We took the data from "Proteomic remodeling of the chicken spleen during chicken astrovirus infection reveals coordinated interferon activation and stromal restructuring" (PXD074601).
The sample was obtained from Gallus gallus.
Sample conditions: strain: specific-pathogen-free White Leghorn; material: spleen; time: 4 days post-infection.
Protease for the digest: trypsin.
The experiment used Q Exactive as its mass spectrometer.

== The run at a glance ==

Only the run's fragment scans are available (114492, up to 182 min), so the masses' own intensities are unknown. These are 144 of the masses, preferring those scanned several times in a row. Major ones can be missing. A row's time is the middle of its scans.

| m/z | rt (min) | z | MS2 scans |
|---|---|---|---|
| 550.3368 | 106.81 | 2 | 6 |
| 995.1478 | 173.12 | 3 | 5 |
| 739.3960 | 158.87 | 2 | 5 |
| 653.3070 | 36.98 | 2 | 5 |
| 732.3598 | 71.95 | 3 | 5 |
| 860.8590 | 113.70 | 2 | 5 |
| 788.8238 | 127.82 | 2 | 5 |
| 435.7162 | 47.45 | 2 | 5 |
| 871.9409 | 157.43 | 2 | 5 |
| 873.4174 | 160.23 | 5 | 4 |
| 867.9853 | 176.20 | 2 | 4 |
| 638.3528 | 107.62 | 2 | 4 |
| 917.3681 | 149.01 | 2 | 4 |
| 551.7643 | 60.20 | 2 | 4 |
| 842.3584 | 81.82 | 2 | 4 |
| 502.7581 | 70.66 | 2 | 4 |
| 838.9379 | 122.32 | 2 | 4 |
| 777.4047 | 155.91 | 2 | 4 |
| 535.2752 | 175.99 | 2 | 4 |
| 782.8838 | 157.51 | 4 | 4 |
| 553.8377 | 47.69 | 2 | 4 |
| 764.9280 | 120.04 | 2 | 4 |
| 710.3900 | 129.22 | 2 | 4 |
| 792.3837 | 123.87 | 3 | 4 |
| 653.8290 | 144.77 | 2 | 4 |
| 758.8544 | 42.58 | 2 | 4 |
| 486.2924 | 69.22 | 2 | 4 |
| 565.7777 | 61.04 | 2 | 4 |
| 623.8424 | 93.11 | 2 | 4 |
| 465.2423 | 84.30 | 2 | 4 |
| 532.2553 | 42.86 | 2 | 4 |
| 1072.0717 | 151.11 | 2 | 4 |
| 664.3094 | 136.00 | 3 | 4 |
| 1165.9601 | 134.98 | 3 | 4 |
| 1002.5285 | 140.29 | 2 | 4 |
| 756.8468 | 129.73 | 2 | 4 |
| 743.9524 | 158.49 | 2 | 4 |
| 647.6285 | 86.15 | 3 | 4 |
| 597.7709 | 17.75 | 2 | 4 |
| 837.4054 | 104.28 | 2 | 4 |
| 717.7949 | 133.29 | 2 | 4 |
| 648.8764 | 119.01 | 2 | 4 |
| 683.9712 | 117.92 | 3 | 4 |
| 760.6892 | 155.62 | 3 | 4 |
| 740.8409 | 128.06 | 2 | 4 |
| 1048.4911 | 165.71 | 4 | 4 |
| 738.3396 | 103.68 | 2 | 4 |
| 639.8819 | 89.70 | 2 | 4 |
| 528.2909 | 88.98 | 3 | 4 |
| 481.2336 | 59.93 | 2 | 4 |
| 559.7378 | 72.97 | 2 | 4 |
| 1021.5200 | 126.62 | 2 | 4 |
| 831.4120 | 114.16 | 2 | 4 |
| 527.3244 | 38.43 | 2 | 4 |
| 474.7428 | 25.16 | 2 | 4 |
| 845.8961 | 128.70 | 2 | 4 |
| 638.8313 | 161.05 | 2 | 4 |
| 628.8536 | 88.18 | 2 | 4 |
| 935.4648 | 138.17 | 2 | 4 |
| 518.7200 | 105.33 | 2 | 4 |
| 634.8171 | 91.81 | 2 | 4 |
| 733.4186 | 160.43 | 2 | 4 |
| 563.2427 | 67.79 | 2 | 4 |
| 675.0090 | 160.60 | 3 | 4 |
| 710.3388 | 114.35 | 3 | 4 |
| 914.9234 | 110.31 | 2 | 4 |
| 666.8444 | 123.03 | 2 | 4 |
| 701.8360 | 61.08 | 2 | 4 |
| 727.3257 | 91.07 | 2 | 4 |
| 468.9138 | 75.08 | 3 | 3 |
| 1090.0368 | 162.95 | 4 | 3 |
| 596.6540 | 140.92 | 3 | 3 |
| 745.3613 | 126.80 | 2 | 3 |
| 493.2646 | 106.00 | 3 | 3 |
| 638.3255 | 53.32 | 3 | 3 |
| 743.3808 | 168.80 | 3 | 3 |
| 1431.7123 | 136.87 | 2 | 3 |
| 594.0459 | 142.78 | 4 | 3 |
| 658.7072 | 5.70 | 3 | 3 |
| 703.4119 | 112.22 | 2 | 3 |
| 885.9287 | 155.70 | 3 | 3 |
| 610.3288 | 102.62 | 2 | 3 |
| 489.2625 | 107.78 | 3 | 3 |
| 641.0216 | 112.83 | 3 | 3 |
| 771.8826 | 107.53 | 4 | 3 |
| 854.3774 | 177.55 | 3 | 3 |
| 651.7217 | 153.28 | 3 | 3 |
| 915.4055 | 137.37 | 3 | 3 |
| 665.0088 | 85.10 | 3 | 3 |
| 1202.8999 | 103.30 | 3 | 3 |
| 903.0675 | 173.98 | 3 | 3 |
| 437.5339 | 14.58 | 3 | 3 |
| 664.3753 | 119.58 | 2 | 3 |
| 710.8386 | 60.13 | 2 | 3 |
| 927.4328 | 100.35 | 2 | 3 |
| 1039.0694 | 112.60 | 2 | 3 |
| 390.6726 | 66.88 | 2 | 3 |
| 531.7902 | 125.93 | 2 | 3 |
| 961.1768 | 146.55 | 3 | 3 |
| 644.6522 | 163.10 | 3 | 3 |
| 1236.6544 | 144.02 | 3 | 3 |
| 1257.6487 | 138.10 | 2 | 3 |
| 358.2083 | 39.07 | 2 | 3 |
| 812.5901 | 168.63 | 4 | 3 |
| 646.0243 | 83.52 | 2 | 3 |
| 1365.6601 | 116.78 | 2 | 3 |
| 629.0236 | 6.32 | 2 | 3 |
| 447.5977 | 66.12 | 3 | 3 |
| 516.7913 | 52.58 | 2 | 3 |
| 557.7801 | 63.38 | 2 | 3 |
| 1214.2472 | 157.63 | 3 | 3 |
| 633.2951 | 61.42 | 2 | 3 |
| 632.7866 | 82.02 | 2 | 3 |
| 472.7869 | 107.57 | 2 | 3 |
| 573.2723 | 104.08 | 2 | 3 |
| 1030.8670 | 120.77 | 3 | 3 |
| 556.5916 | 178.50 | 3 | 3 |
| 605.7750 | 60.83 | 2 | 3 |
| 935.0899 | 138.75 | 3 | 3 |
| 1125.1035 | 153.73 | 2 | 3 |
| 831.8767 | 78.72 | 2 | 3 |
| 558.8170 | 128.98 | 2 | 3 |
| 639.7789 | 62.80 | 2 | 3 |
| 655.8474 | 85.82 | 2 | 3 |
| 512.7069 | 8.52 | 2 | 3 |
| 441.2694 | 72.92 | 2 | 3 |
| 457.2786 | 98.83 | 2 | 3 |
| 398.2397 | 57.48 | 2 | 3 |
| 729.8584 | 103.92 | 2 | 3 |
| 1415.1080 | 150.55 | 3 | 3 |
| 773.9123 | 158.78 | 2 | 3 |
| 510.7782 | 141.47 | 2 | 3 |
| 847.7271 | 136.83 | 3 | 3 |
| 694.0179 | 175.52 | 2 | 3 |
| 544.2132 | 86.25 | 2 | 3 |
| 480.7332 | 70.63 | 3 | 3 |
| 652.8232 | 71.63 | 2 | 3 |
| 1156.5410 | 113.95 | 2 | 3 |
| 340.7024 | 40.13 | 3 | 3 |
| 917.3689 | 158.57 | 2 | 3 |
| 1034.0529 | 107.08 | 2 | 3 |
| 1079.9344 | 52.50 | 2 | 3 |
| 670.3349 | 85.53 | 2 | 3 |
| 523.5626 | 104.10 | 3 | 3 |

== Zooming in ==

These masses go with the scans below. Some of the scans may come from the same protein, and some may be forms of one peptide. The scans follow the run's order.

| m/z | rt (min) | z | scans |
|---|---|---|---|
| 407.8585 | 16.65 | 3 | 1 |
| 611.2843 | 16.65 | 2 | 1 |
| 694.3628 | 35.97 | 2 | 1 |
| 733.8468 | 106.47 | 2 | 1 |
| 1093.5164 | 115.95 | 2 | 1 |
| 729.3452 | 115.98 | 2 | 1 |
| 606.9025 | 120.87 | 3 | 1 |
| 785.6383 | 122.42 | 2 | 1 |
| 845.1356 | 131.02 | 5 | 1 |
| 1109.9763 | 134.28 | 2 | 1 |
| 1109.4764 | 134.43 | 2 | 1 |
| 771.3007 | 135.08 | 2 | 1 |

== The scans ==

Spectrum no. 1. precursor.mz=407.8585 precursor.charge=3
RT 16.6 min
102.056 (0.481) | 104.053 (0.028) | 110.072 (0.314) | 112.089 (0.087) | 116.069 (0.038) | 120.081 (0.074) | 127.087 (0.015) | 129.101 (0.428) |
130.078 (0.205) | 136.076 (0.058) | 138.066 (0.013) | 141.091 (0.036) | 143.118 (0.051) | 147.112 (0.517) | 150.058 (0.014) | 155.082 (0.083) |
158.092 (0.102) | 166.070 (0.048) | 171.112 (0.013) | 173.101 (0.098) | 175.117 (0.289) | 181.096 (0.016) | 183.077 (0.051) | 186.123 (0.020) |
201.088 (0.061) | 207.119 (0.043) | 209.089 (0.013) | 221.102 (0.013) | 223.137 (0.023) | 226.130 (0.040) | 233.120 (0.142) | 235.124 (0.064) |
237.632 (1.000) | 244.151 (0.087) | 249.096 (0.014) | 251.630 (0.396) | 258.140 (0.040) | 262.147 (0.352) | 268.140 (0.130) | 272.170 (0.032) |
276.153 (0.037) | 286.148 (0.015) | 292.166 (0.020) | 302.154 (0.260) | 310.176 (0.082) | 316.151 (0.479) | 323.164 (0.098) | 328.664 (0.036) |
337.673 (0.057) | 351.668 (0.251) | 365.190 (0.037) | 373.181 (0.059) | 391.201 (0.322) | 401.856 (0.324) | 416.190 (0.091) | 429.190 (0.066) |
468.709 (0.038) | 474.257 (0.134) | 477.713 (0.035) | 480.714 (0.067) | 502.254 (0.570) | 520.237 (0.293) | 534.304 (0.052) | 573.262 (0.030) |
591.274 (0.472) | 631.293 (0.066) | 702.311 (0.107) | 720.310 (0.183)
Interpreted peaks:
  502.254 b4
  102.056 Imm-E
  316.151 b5++
  591.274 y5
  251.630 b4++
  262.147 y2
  401.856 precursor-H2O+++
  391.201 y3
  110.072 Imm-H
  520.237 y4
  175.117 y1
  351.668 b6++
  720.310 y6
  474.257 a4
  268.140 b2
  702.311 y6-H2O
  158.092 y1-NH3
  416.190 b7++
  480.714 b8++
  429.190 y7++
  631.293 b5
  201.088 EA internal
  373.181 y3-H2O
  183.077 EA-H2O internal
  468.709 y8-H2O++
  365.190 b3
  477.713 y8++
  573.262 y5-H2O
Top hit: (pyro)-QRPHEAEESR
Chance of being right: 99%
Could also be: none close

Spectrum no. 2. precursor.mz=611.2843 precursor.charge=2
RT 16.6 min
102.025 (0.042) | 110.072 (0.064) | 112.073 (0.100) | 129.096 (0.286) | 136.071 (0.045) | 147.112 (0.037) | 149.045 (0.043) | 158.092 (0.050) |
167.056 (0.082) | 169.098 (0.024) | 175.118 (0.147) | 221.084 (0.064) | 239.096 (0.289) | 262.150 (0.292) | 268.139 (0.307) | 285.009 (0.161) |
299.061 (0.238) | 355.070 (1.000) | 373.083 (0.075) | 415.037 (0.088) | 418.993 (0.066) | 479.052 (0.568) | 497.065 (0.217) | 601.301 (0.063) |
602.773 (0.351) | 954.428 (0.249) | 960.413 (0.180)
Same neutral mass as scan 1, at another charge and at about the same time. Shared peaks include scan 1's b2, y1 and y2.
Interpreted peaks:
  602.773 precursor-NH3++
  268.139 b2
  262.150 y2
  954.428 y8
  960.413 b8
  175.118 y1
  110.072 Imm-H
  158.092 y1-NH3
Top hit: (pyro)-QRPHEAEESR
Chance of being right: 90%
Could also be: none close

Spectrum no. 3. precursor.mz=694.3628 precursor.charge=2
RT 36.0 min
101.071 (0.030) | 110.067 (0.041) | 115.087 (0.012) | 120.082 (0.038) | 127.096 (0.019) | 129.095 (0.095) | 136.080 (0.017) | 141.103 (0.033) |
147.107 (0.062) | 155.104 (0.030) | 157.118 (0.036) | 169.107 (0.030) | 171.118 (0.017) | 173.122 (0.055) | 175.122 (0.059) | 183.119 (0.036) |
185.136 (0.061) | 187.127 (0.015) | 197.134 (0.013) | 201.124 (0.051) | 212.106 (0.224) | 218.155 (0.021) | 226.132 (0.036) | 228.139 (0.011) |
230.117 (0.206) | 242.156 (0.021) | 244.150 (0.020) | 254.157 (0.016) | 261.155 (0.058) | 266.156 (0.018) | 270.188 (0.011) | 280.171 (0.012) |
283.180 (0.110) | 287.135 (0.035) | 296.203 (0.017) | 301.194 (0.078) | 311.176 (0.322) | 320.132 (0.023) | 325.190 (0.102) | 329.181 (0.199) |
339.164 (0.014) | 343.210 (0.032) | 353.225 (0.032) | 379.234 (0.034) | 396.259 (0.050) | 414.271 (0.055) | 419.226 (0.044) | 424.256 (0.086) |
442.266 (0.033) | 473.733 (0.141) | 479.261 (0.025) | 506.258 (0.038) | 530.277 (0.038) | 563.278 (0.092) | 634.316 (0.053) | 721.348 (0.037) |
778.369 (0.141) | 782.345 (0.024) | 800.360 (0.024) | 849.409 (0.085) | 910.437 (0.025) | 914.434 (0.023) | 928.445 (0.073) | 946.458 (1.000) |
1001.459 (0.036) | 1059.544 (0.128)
Interpreted peaks:
  946.458 y12
  212.106 b3-H2O
  230.117 b3
  329.181 b4
  473.733 y12++
  778.369 y10
  1059.544 y13
  563.278 y7
  424.256 b5-H2O
  849.409 y11
  928.445 y12-H2O
  414.271 a5
  634.316 y8
  201.124 y2-NH3
  419.226 y5
  530.277 y13++
  506.258 y6
  721.348 y9
  287.135 AGSA internal
  442.266 b5
  101.071 a2
Top hit: GATVLPAGSAGSGGSAK
Chance of being right: 99%
Could also be: none close

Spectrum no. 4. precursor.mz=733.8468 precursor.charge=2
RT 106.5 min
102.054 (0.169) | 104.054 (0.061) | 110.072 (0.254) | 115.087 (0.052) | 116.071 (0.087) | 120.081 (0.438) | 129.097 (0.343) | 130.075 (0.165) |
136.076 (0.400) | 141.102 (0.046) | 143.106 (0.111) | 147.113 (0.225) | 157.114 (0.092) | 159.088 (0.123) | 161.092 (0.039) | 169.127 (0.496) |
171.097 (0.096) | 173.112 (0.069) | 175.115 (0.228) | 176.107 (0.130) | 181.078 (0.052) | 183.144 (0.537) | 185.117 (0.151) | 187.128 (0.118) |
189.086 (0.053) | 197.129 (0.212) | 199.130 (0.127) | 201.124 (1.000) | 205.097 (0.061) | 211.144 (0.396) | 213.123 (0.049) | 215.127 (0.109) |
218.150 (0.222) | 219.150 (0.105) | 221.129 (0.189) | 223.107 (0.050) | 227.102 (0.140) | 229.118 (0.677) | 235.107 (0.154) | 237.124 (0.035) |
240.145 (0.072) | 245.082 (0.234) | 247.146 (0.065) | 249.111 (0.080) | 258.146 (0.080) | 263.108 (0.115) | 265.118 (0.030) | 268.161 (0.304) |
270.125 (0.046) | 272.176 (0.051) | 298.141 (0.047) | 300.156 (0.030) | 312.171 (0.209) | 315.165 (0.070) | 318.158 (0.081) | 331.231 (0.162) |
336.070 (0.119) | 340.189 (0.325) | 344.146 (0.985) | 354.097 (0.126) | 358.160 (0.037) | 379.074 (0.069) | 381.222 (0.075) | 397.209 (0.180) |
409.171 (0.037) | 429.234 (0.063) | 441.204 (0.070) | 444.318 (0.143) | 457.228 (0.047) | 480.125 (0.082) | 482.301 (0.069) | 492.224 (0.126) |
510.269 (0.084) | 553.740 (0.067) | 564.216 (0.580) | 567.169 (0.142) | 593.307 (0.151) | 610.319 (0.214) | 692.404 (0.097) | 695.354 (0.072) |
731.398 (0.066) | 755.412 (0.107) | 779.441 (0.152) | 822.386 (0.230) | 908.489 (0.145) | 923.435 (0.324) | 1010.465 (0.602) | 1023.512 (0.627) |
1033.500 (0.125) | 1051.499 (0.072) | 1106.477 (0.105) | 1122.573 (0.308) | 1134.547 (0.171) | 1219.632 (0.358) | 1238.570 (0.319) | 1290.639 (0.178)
Interpreted peaks:
  201.124 a2
  344.146 b3
  229.118 b2
  1010.465 y9
  923.435 y8
  1238.570 y11
  822.386 y7
  147.113 y1
  218.150 y2
  102.054 Imm-E
  331.231 y3
  444.318 y4
  480.125 TC(mmts)ND internal
  379.074 C(mmts)ND internal
  429.234 a4
  457.228 b4
  358.160 EDL internal
Top hit: VEDLSTC(mmts)NDLIAK
Chance of being right: 99%
Could also be: none close

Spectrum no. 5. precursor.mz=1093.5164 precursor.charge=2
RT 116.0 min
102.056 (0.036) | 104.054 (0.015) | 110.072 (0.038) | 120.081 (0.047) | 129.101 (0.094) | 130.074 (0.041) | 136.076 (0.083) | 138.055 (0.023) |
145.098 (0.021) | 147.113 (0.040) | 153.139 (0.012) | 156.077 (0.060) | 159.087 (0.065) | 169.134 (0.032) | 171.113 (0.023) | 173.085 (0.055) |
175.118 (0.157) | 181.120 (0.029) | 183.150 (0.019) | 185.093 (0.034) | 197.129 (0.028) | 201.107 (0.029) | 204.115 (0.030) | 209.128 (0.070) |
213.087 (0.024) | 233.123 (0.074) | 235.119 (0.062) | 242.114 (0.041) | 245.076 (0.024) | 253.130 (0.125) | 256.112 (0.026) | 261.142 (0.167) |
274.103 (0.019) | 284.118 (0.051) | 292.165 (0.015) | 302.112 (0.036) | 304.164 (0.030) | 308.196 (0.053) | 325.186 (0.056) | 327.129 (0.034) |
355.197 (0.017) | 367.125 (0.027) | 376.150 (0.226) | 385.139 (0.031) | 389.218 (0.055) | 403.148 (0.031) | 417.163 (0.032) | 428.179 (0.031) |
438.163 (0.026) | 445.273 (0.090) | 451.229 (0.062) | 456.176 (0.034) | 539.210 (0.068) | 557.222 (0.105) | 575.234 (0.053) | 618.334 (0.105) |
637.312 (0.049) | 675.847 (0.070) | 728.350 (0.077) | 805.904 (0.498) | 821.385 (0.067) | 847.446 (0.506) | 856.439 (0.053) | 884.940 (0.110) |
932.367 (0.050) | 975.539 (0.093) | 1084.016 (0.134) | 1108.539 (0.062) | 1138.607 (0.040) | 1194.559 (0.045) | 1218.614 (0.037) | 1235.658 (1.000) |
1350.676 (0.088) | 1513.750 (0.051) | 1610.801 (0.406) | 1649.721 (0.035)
Interpreted peaks:
  1235.658 y9
  847.446 y6
  805.904 y12++
  1610.801 y12
  376.150 PYD internal
  175.118 y1
  1084.016 precursor-H2O++
  884.940 y14++
  557.222 b6-H2O
  618.334 y9++
  975.539 y7
  1350.676 y10
  136.076 Imm-Y
  675.847 y10++
  451.229 y3
  389.218 PYK internal
  856.439 y13++
  575.234 b6
  1513.750 y11
  932.367 b9-H2O
  637.312 y4
  120.081 Imm-F
  1138.607 y8
  102.056 Imm-E
  185.093 DP-CO internal
  456.176 b5-H2O
  417.163 b4
  403.148 TEDG internal
  304.164 y2
  245.076 ED internal
  213.087 DP internal
  145.098 a2
  274.103 DGT internal
  292.165 YK internal
Top hit: ATEDGTPYDPYKPLWFER at M+1
Chance of being right: 99%
Could also be: none close

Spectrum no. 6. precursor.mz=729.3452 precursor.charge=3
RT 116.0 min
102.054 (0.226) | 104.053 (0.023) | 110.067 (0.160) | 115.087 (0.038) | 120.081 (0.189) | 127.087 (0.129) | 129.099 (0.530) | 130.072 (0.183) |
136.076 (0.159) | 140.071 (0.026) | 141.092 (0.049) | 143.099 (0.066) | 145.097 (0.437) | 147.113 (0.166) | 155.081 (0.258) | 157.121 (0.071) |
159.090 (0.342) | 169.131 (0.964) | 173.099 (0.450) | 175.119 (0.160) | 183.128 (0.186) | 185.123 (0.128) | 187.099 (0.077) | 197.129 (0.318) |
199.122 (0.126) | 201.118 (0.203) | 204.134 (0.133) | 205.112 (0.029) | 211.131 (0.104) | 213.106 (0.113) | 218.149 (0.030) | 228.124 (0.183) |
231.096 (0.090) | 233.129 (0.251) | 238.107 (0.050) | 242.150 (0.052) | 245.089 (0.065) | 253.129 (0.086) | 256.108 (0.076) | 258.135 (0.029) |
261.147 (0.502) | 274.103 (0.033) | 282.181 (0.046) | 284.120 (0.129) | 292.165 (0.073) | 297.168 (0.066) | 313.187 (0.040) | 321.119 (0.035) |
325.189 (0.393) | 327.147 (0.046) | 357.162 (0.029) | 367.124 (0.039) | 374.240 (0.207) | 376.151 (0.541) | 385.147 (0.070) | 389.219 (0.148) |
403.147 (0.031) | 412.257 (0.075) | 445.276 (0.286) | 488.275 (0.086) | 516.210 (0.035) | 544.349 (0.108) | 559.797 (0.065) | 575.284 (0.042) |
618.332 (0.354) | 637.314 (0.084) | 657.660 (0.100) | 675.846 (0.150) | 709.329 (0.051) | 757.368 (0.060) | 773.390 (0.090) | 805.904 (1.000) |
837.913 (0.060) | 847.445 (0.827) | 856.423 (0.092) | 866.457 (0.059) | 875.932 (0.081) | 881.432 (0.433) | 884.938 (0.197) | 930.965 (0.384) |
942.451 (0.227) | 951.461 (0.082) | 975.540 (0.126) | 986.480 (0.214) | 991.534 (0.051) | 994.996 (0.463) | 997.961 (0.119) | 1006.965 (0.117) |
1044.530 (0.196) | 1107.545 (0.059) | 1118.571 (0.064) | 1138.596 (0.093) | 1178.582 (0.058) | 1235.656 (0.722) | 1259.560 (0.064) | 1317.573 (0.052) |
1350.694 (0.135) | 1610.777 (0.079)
Interpreted peaks:
  805.904 y12++
  847.445 y6
  1235.656 y9
  376.151 PYD internal
  145.097 a2
  618.332 y9++
  159.090 Imm-W
  155.081 b2-H2O
  942.451 y15++
  102.054 Imm-E
  884.938 y14++
  120.081 Imm-F
  175.119 y1
  136.076 Imm-Y
  675.846 y10++
  389.219 PYK internal
  1350.694 y10
  284.120 b3-H2O
  975.540 y7
  997.961 y16-H2O++
  1006.965 y16++
  1138.596 y8
  856.423 y13++
  488.275 y7++
  637.314 y4
  875.932 y14-H2O++
  757.368 y11++
  274.103 DGT internal
  403.147 TEDG internal
Top hit: ATEDGTPYDPYKPLWFER at M+1
Chance of being right: 99%
Could also be: none close

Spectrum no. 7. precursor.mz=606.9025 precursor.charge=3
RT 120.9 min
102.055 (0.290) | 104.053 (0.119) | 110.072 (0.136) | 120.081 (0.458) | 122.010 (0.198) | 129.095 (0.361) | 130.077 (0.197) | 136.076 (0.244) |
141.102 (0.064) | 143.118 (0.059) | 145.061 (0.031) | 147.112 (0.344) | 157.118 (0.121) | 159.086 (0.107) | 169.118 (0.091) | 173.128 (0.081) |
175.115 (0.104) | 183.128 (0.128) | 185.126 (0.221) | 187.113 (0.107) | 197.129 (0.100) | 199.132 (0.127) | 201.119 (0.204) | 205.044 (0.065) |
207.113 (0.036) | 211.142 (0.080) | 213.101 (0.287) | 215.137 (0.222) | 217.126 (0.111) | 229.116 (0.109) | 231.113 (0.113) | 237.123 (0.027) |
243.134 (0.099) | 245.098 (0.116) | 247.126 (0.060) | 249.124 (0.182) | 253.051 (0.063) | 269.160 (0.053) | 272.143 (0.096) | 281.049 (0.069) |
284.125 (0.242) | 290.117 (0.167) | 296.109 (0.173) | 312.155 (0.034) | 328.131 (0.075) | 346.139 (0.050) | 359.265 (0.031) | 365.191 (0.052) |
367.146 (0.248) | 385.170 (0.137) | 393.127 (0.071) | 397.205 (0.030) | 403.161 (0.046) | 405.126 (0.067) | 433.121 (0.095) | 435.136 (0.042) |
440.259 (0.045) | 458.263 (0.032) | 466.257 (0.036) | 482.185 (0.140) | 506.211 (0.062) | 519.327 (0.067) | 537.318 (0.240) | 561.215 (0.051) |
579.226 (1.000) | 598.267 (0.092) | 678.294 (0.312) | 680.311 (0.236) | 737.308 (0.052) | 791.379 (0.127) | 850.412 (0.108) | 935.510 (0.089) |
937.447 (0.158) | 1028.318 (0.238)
Interpreted peaks:
  579.226 y5
  147.112 y1
  678.294 y6
  102.055 Imm-E
  367.146 y3
  284.125 PDA internal
  1028.318 b8
  122.010 a1
  296.109 y2
  290.117 y5++
  791.379 y7
  245.098 b4-NH3++
  433.121 PDAC(mmts) internal
  393.127 b3
  506.211 b4
  561.215 y5-H2O
  312.155 VPD internal
Top hit: C(mmts)KDIDEC(mmts)EIVPDAC(mmts)K
Chance of being right: 99%
Could also be: none close

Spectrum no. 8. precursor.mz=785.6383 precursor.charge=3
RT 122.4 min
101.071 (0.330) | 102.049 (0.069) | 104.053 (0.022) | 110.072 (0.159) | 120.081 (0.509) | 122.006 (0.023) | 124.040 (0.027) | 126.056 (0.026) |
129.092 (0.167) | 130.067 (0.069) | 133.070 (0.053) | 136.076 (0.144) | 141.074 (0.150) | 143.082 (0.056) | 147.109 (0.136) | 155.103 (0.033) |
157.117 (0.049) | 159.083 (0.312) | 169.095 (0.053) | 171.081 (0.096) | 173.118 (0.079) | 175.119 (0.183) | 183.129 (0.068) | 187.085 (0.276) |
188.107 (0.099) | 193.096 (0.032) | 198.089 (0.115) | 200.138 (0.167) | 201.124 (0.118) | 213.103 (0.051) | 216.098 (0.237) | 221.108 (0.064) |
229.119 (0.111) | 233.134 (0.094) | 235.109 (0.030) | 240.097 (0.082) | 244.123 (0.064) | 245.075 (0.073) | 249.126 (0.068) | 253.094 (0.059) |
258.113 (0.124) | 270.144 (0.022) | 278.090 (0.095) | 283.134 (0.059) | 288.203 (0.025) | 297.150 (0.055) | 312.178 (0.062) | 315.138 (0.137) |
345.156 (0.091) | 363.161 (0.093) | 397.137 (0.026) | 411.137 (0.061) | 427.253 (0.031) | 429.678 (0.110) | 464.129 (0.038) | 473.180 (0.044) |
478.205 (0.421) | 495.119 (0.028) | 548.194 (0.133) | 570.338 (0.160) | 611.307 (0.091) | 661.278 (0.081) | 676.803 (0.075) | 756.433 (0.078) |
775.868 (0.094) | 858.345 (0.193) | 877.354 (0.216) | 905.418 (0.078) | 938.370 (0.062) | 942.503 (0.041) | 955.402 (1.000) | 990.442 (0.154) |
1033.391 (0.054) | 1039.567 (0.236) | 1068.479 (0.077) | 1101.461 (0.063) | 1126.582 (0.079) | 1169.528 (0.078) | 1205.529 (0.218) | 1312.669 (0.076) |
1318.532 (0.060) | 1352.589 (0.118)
Interpreted peaks:
  955.402 y7
  478.205 y7++
  101.071 Imm-Q
  858.345 y6
  175.119 y1
  110.072 Imm-H
  136.076 Imm-Y
  429.678 y6++
  1169.528 y9
  1068.479 y8
  938.370 y7-NH3
  312.178 y2
  1318.532 y10
  464.129 b4
  495.119 DEC(mmts)T internal
Top hit: GEQC(mmts)VDIDEC(mmts)TLPPYC(mmts)HHR at M+2
Chance of being right: 90%
Could also be: none close

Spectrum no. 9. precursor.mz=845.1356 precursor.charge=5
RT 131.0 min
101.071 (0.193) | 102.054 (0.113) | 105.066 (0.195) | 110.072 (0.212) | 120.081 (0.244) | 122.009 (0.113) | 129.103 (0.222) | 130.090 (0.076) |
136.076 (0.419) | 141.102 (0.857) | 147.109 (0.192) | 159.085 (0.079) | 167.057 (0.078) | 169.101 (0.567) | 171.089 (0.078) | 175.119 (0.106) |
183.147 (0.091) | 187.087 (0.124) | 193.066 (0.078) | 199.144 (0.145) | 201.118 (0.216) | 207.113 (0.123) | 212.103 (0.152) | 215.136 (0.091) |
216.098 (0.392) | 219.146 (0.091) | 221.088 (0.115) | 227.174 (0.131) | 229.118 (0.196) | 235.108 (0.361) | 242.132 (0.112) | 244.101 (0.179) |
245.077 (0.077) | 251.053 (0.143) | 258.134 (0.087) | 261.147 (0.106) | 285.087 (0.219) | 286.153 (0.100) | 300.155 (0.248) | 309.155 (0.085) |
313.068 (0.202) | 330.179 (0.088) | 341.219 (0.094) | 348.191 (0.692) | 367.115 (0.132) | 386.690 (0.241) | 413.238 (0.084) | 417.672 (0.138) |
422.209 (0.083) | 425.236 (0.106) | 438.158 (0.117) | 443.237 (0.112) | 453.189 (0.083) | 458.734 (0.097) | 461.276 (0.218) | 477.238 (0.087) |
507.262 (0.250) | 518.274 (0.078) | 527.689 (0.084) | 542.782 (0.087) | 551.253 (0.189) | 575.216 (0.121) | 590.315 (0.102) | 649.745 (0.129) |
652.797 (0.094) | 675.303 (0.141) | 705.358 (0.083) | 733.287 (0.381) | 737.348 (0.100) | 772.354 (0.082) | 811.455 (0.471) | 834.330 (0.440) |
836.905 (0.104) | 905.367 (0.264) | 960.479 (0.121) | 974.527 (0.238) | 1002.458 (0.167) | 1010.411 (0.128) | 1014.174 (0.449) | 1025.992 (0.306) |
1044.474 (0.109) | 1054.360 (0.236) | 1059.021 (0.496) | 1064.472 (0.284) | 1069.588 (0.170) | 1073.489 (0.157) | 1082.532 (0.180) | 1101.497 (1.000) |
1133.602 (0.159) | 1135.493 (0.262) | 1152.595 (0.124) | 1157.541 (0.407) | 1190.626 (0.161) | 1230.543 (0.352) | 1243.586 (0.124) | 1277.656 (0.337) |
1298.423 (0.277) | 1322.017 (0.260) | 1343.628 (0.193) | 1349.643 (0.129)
Interpreted peaks:
  141.102 a2
  834.330 y7
  136.076 Imm-Y
  733.287 y6
  1298.423 y11
  905.367 y8
  1054.360 y9
  110.072 Imm-H
  101.071 Imm-Q
  417.672 y7++
  575.216 y4
  438.158 y3
  102.054 Imm-E
  175.119 y1
  652.797 b12++
  542.782 b10++
  477.238 b5
  309.155 PPN internal
  527.689 y9++
  453.189 y8++
  422.209 b8++
Top hit: APPNPTHQIQC(mmts)AAGYEQSEHNVC(mmts)QDIDEC(mmts)ATGTHNC(mmts)R
Chance of being right: 90%
Could also be: none close

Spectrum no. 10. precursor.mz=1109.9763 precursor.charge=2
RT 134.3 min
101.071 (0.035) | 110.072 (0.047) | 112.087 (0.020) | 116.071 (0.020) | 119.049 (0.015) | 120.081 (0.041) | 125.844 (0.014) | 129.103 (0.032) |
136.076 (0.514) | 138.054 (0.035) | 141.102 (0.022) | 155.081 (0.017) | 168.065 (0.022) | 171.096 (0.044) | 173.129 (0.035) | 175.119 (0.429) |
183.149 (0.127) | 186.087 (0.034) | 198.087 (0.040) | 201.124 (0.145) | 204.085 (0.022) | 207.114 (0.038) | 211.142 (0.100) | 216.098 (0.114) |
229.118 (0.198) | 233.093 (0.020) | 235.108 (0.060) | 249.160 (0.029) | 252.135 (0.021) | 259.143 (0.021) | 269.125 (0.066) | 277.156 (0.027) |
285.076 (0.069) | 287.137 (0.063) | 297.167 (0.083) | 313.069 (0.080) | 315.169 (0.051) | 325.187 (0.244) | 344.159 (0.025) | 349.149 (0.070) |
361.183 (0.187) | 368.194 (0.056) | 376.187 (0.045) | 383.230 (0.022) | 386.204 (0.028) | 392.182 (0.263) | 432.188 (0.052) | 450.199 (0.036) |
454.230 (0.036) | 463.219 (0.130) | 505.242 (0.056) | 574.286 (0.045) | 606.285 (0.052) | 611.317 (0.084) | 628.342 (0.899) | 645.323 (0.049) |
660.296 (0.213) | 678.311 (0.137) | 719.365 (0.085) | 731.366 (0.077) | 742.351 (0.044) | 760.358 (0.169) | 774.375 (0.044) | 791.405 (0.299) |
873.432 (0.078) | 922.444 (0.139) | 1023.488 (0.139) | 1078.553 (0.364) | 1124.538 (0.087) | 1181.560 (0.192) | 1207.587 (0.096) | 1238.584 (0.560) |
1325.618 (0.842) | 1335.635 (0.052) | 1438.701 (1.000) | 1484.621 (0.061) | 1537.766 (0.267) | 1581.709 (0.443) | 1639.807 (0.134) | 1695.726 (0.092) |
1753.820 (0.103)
Interpreted peaks:
  136.076 Imm-Y
  1581.709 y13
  175.119 y1
  1078.553 y9
  325.187 PIN internal
  1207.587 y10
  1695.726 y14
  719.365 y6
  313.069 b2
  285.076 a2
  505.242 y4
  606.285 y5
  1335.635 y11
  101.071 Imm-Q
  112.087 Imm-R-NH3
Top hit: C(mmts)YPINPC(mmts)QEPYVLTSENR at M+1
Chance of being right: 98%
Could also be: none close

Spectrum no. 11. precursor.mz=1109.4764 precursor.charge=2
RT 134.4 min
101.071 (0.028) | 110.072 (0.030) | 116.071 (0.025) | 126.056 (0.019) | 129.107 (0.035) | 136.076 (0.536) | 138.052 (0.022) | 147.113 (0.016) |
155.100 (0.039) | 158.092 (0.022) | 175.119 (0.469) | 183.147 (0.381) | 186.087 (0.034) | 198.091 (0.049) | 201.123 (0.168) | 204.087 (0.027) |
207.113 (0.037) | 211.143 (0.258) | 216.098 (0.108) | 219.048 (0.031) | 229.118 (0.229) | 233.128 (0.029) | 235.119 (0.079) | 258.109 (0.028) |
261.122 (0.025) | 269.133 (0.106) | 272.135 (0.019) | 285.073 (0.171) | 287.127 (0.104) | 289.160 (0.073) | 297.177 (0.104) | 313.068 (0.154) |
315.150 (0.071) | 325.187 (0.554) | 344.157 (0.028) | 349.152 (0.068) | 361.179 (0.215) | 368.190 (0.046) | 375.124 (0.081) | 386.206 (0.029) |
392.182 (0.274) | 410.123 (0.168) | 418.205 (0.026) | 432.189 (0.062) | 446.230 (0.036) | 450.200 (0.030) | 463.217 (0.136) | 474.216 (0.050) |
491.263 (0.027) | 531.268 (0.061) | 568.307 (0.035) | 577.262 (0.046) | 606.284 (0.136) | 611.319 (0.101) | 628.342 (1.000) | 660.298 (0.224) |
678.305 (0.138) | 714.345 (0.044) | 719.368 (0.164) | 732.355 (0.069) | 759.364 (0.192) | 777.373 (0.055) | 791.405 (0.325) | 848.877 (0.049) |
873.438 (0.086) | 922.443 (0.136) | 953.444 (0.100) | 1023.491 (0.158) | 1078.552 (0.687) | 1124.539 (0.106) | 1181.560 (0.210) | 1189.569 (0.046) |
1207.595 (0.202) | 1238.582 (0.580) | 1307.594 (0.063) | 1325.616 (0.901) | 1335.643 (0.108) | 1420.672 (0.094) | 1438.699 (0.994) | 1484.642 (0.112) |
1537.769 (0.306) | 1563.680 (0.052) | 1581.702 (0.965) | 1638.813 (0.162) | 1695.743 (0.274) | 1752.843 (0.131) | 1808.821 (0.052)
Interpreted peaks:
  1581.702 y13
  1078.552 y9
  325.187 PIN internal
  136.076 Imm-Y
  175.119 y1
  1695.743 y14
  1207.595 y10
  285.073 a2
  410.123 b3
  719.368 y6
  313.068 b2
  606.284 y5
  1484.642 y12
  1335.643 y11
  953.444 y16++
  289.160 y2
  531.268 y9-NH3++
  1808.821 y15
  1563.680 y13-H2O
  1189.569 y10-H2O
  101.071 Imm-Q
  418.205 y3
  158.092 y1-NH3
  272.135 y2-NH3
Top hit: C(mmts)YPINPC(mmts)QEPYVLTSENR
Chance of being right: 99%
Could also be: none close
Likely also present: DLYANTVLSGGTTMYPGIADR, 2+, precursor 1108.04. Ions: b2 229.118, b3 392.182, b4 463.217, b5 577.262, y6 628.342, b6 678.305, b7 777.373, y7 791.405, y8 922.443, y9 1023.491, y10 1124.539, y11 1181.560, y12 1238.582, y13 1325.616, y14 1438.699, y15 1537.769, y16 1638.813

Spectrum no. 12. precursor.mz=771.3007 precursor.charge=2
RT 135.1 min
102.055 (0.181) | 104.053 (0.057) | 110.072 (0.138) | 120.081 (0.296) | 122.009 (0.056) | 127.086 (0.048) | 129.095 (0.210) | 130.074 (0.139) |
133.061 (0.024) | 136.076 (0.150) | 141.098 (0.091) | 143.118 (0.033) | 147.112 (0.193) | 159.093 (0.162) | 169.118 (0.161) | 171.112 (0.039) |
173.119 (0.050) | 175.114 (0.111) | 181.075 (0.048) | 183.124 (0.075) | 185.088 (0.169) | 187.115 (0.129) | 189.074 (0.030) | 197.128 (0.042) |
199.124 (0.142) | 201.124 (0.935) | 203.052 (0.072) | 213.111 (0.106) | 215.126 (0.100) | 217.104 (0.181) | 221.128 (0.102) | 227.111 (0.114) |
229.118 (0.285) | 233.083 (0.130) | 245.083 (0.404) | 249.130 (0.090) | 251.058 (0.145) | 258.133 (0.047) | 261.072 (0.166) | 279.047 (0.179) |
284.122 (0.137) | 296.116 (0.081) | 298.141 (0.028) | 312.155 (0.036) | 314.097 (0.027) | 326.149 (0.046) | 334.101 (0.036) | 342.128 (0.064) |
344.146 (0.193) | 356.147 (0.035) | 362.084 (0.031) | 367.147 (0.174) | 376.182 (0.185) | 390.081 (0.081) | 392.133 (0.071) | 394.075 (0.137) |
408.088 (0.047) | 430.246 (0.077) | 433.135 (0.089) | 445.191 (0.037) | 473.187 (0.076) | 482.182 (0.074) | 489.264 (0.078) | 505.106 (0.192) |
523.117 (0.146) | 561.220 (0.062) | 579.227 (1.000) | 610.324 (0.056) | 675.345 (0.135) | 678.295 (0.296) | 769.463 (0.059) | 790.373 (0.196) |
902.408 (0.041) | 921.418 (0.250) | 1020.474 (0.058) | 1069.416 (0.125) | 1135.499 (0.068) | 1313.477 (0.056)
Relative to scan 7, this peptide measures about 277.10 Da lighter. Shared peaks include scan 7's y1, y2, y3, y5 and y6. Shifted by that mass: scan 7's b4 to 229.118 (b2 here).
Interpreted peaks:
  579.227 y5
  201.124 a2
  678.295 y6
  229.118 b2
  147.112 y1
  344.146 b3
  102.055 Imm-E
  367.147 y3
  394.075 DEC(mmts) internal
  284.122 PDA internal
  1069.416 y9
  296.116 y2
  473.187 b4
  482.182 y4
  392.133 C(mmts)EI internal
  561.220 y5-H2O
  1313.477 y11
  902.408 y8-H2O
  445.191 a4
  312.155 VPD internal
Top hit: DIDEC(mmts)EIVPDAC(mmts)K
Chance of being right: 99%
Could also be: none close
Likely also present: EC(mmts)EDVMDWINDK, 2+, precursor 771.80. Ions: b2 279.047, y3 376.182, b3 408.088, y4 489.264, b4 523.117, y5 675.345, y6 790.373, y7 921.418

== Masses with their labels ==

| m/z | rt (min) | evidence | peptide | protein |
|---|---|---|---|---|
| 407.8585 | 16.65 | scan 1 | (pyro)-QRPHEAEESR | OSBP |
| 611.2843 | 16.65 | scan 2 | (pyro)-QRPHEAEESR | OSBP |
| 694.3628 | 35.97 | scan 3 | GATVLPAGSAGSGGSAK | OSBP |
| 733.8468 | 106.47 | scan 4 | VEDLSTC(mmts)NDLIAK | OSBP |
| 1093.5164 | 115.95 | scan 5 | ATEDGTPYDPYKPLWFER at M+1 | OSBP |
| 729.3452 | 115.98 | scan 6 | ATEDGTPYDPYKPLWFER at M+1 | OSBP |
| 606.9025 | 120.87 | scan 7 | C(mmts)KDIDEC(mmts)EIVPDAC(mmts)K | EFEMP1 |
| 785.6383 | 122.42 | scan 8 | GEQC(mmts)VDIDEC(mmts)TLPPYC(mmts)HHR at M+2 | EFEMP1 |
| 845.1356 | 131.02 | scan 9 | APPNPTHQIQC(mmts)AAGYEQSEHNVC(mmts)QDIDEC(mmts)ATGTHNC(mmts)R | EFEMP1 |
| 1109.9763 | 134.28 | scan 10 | C(mmts)YPINPC(mmts)QEPYVLTSENR at M+1 | EFEMP1 |
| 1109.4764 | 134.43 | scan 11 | C(mmts)YPINPC(mmts)QEPYVLTSENR | EFEMP1 |
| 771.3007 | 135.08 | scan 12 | DIDEC(mmts)EIVPDAC(mmts)K | EFEMP1 |

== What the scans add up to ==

- Scans 1, 2, 3, 4, 5 and 6: 4 peptides of Oxysterol-binding protein (OSBP, A0A8V0ZKA8). These scans cover residues 171-183, 277-293, 621-630 and 710-727 of its 760 residues.
- Scans 7, 8, 9, 10, 11 and 12: 5 peptides of EGF-containing fibulin-like extracellular matrix protein 1 (EFEMP1, A0A8V0Z8C5). These scans cover residues 118-132, 183-219, 243-261 and 393-410 of its 526 residues.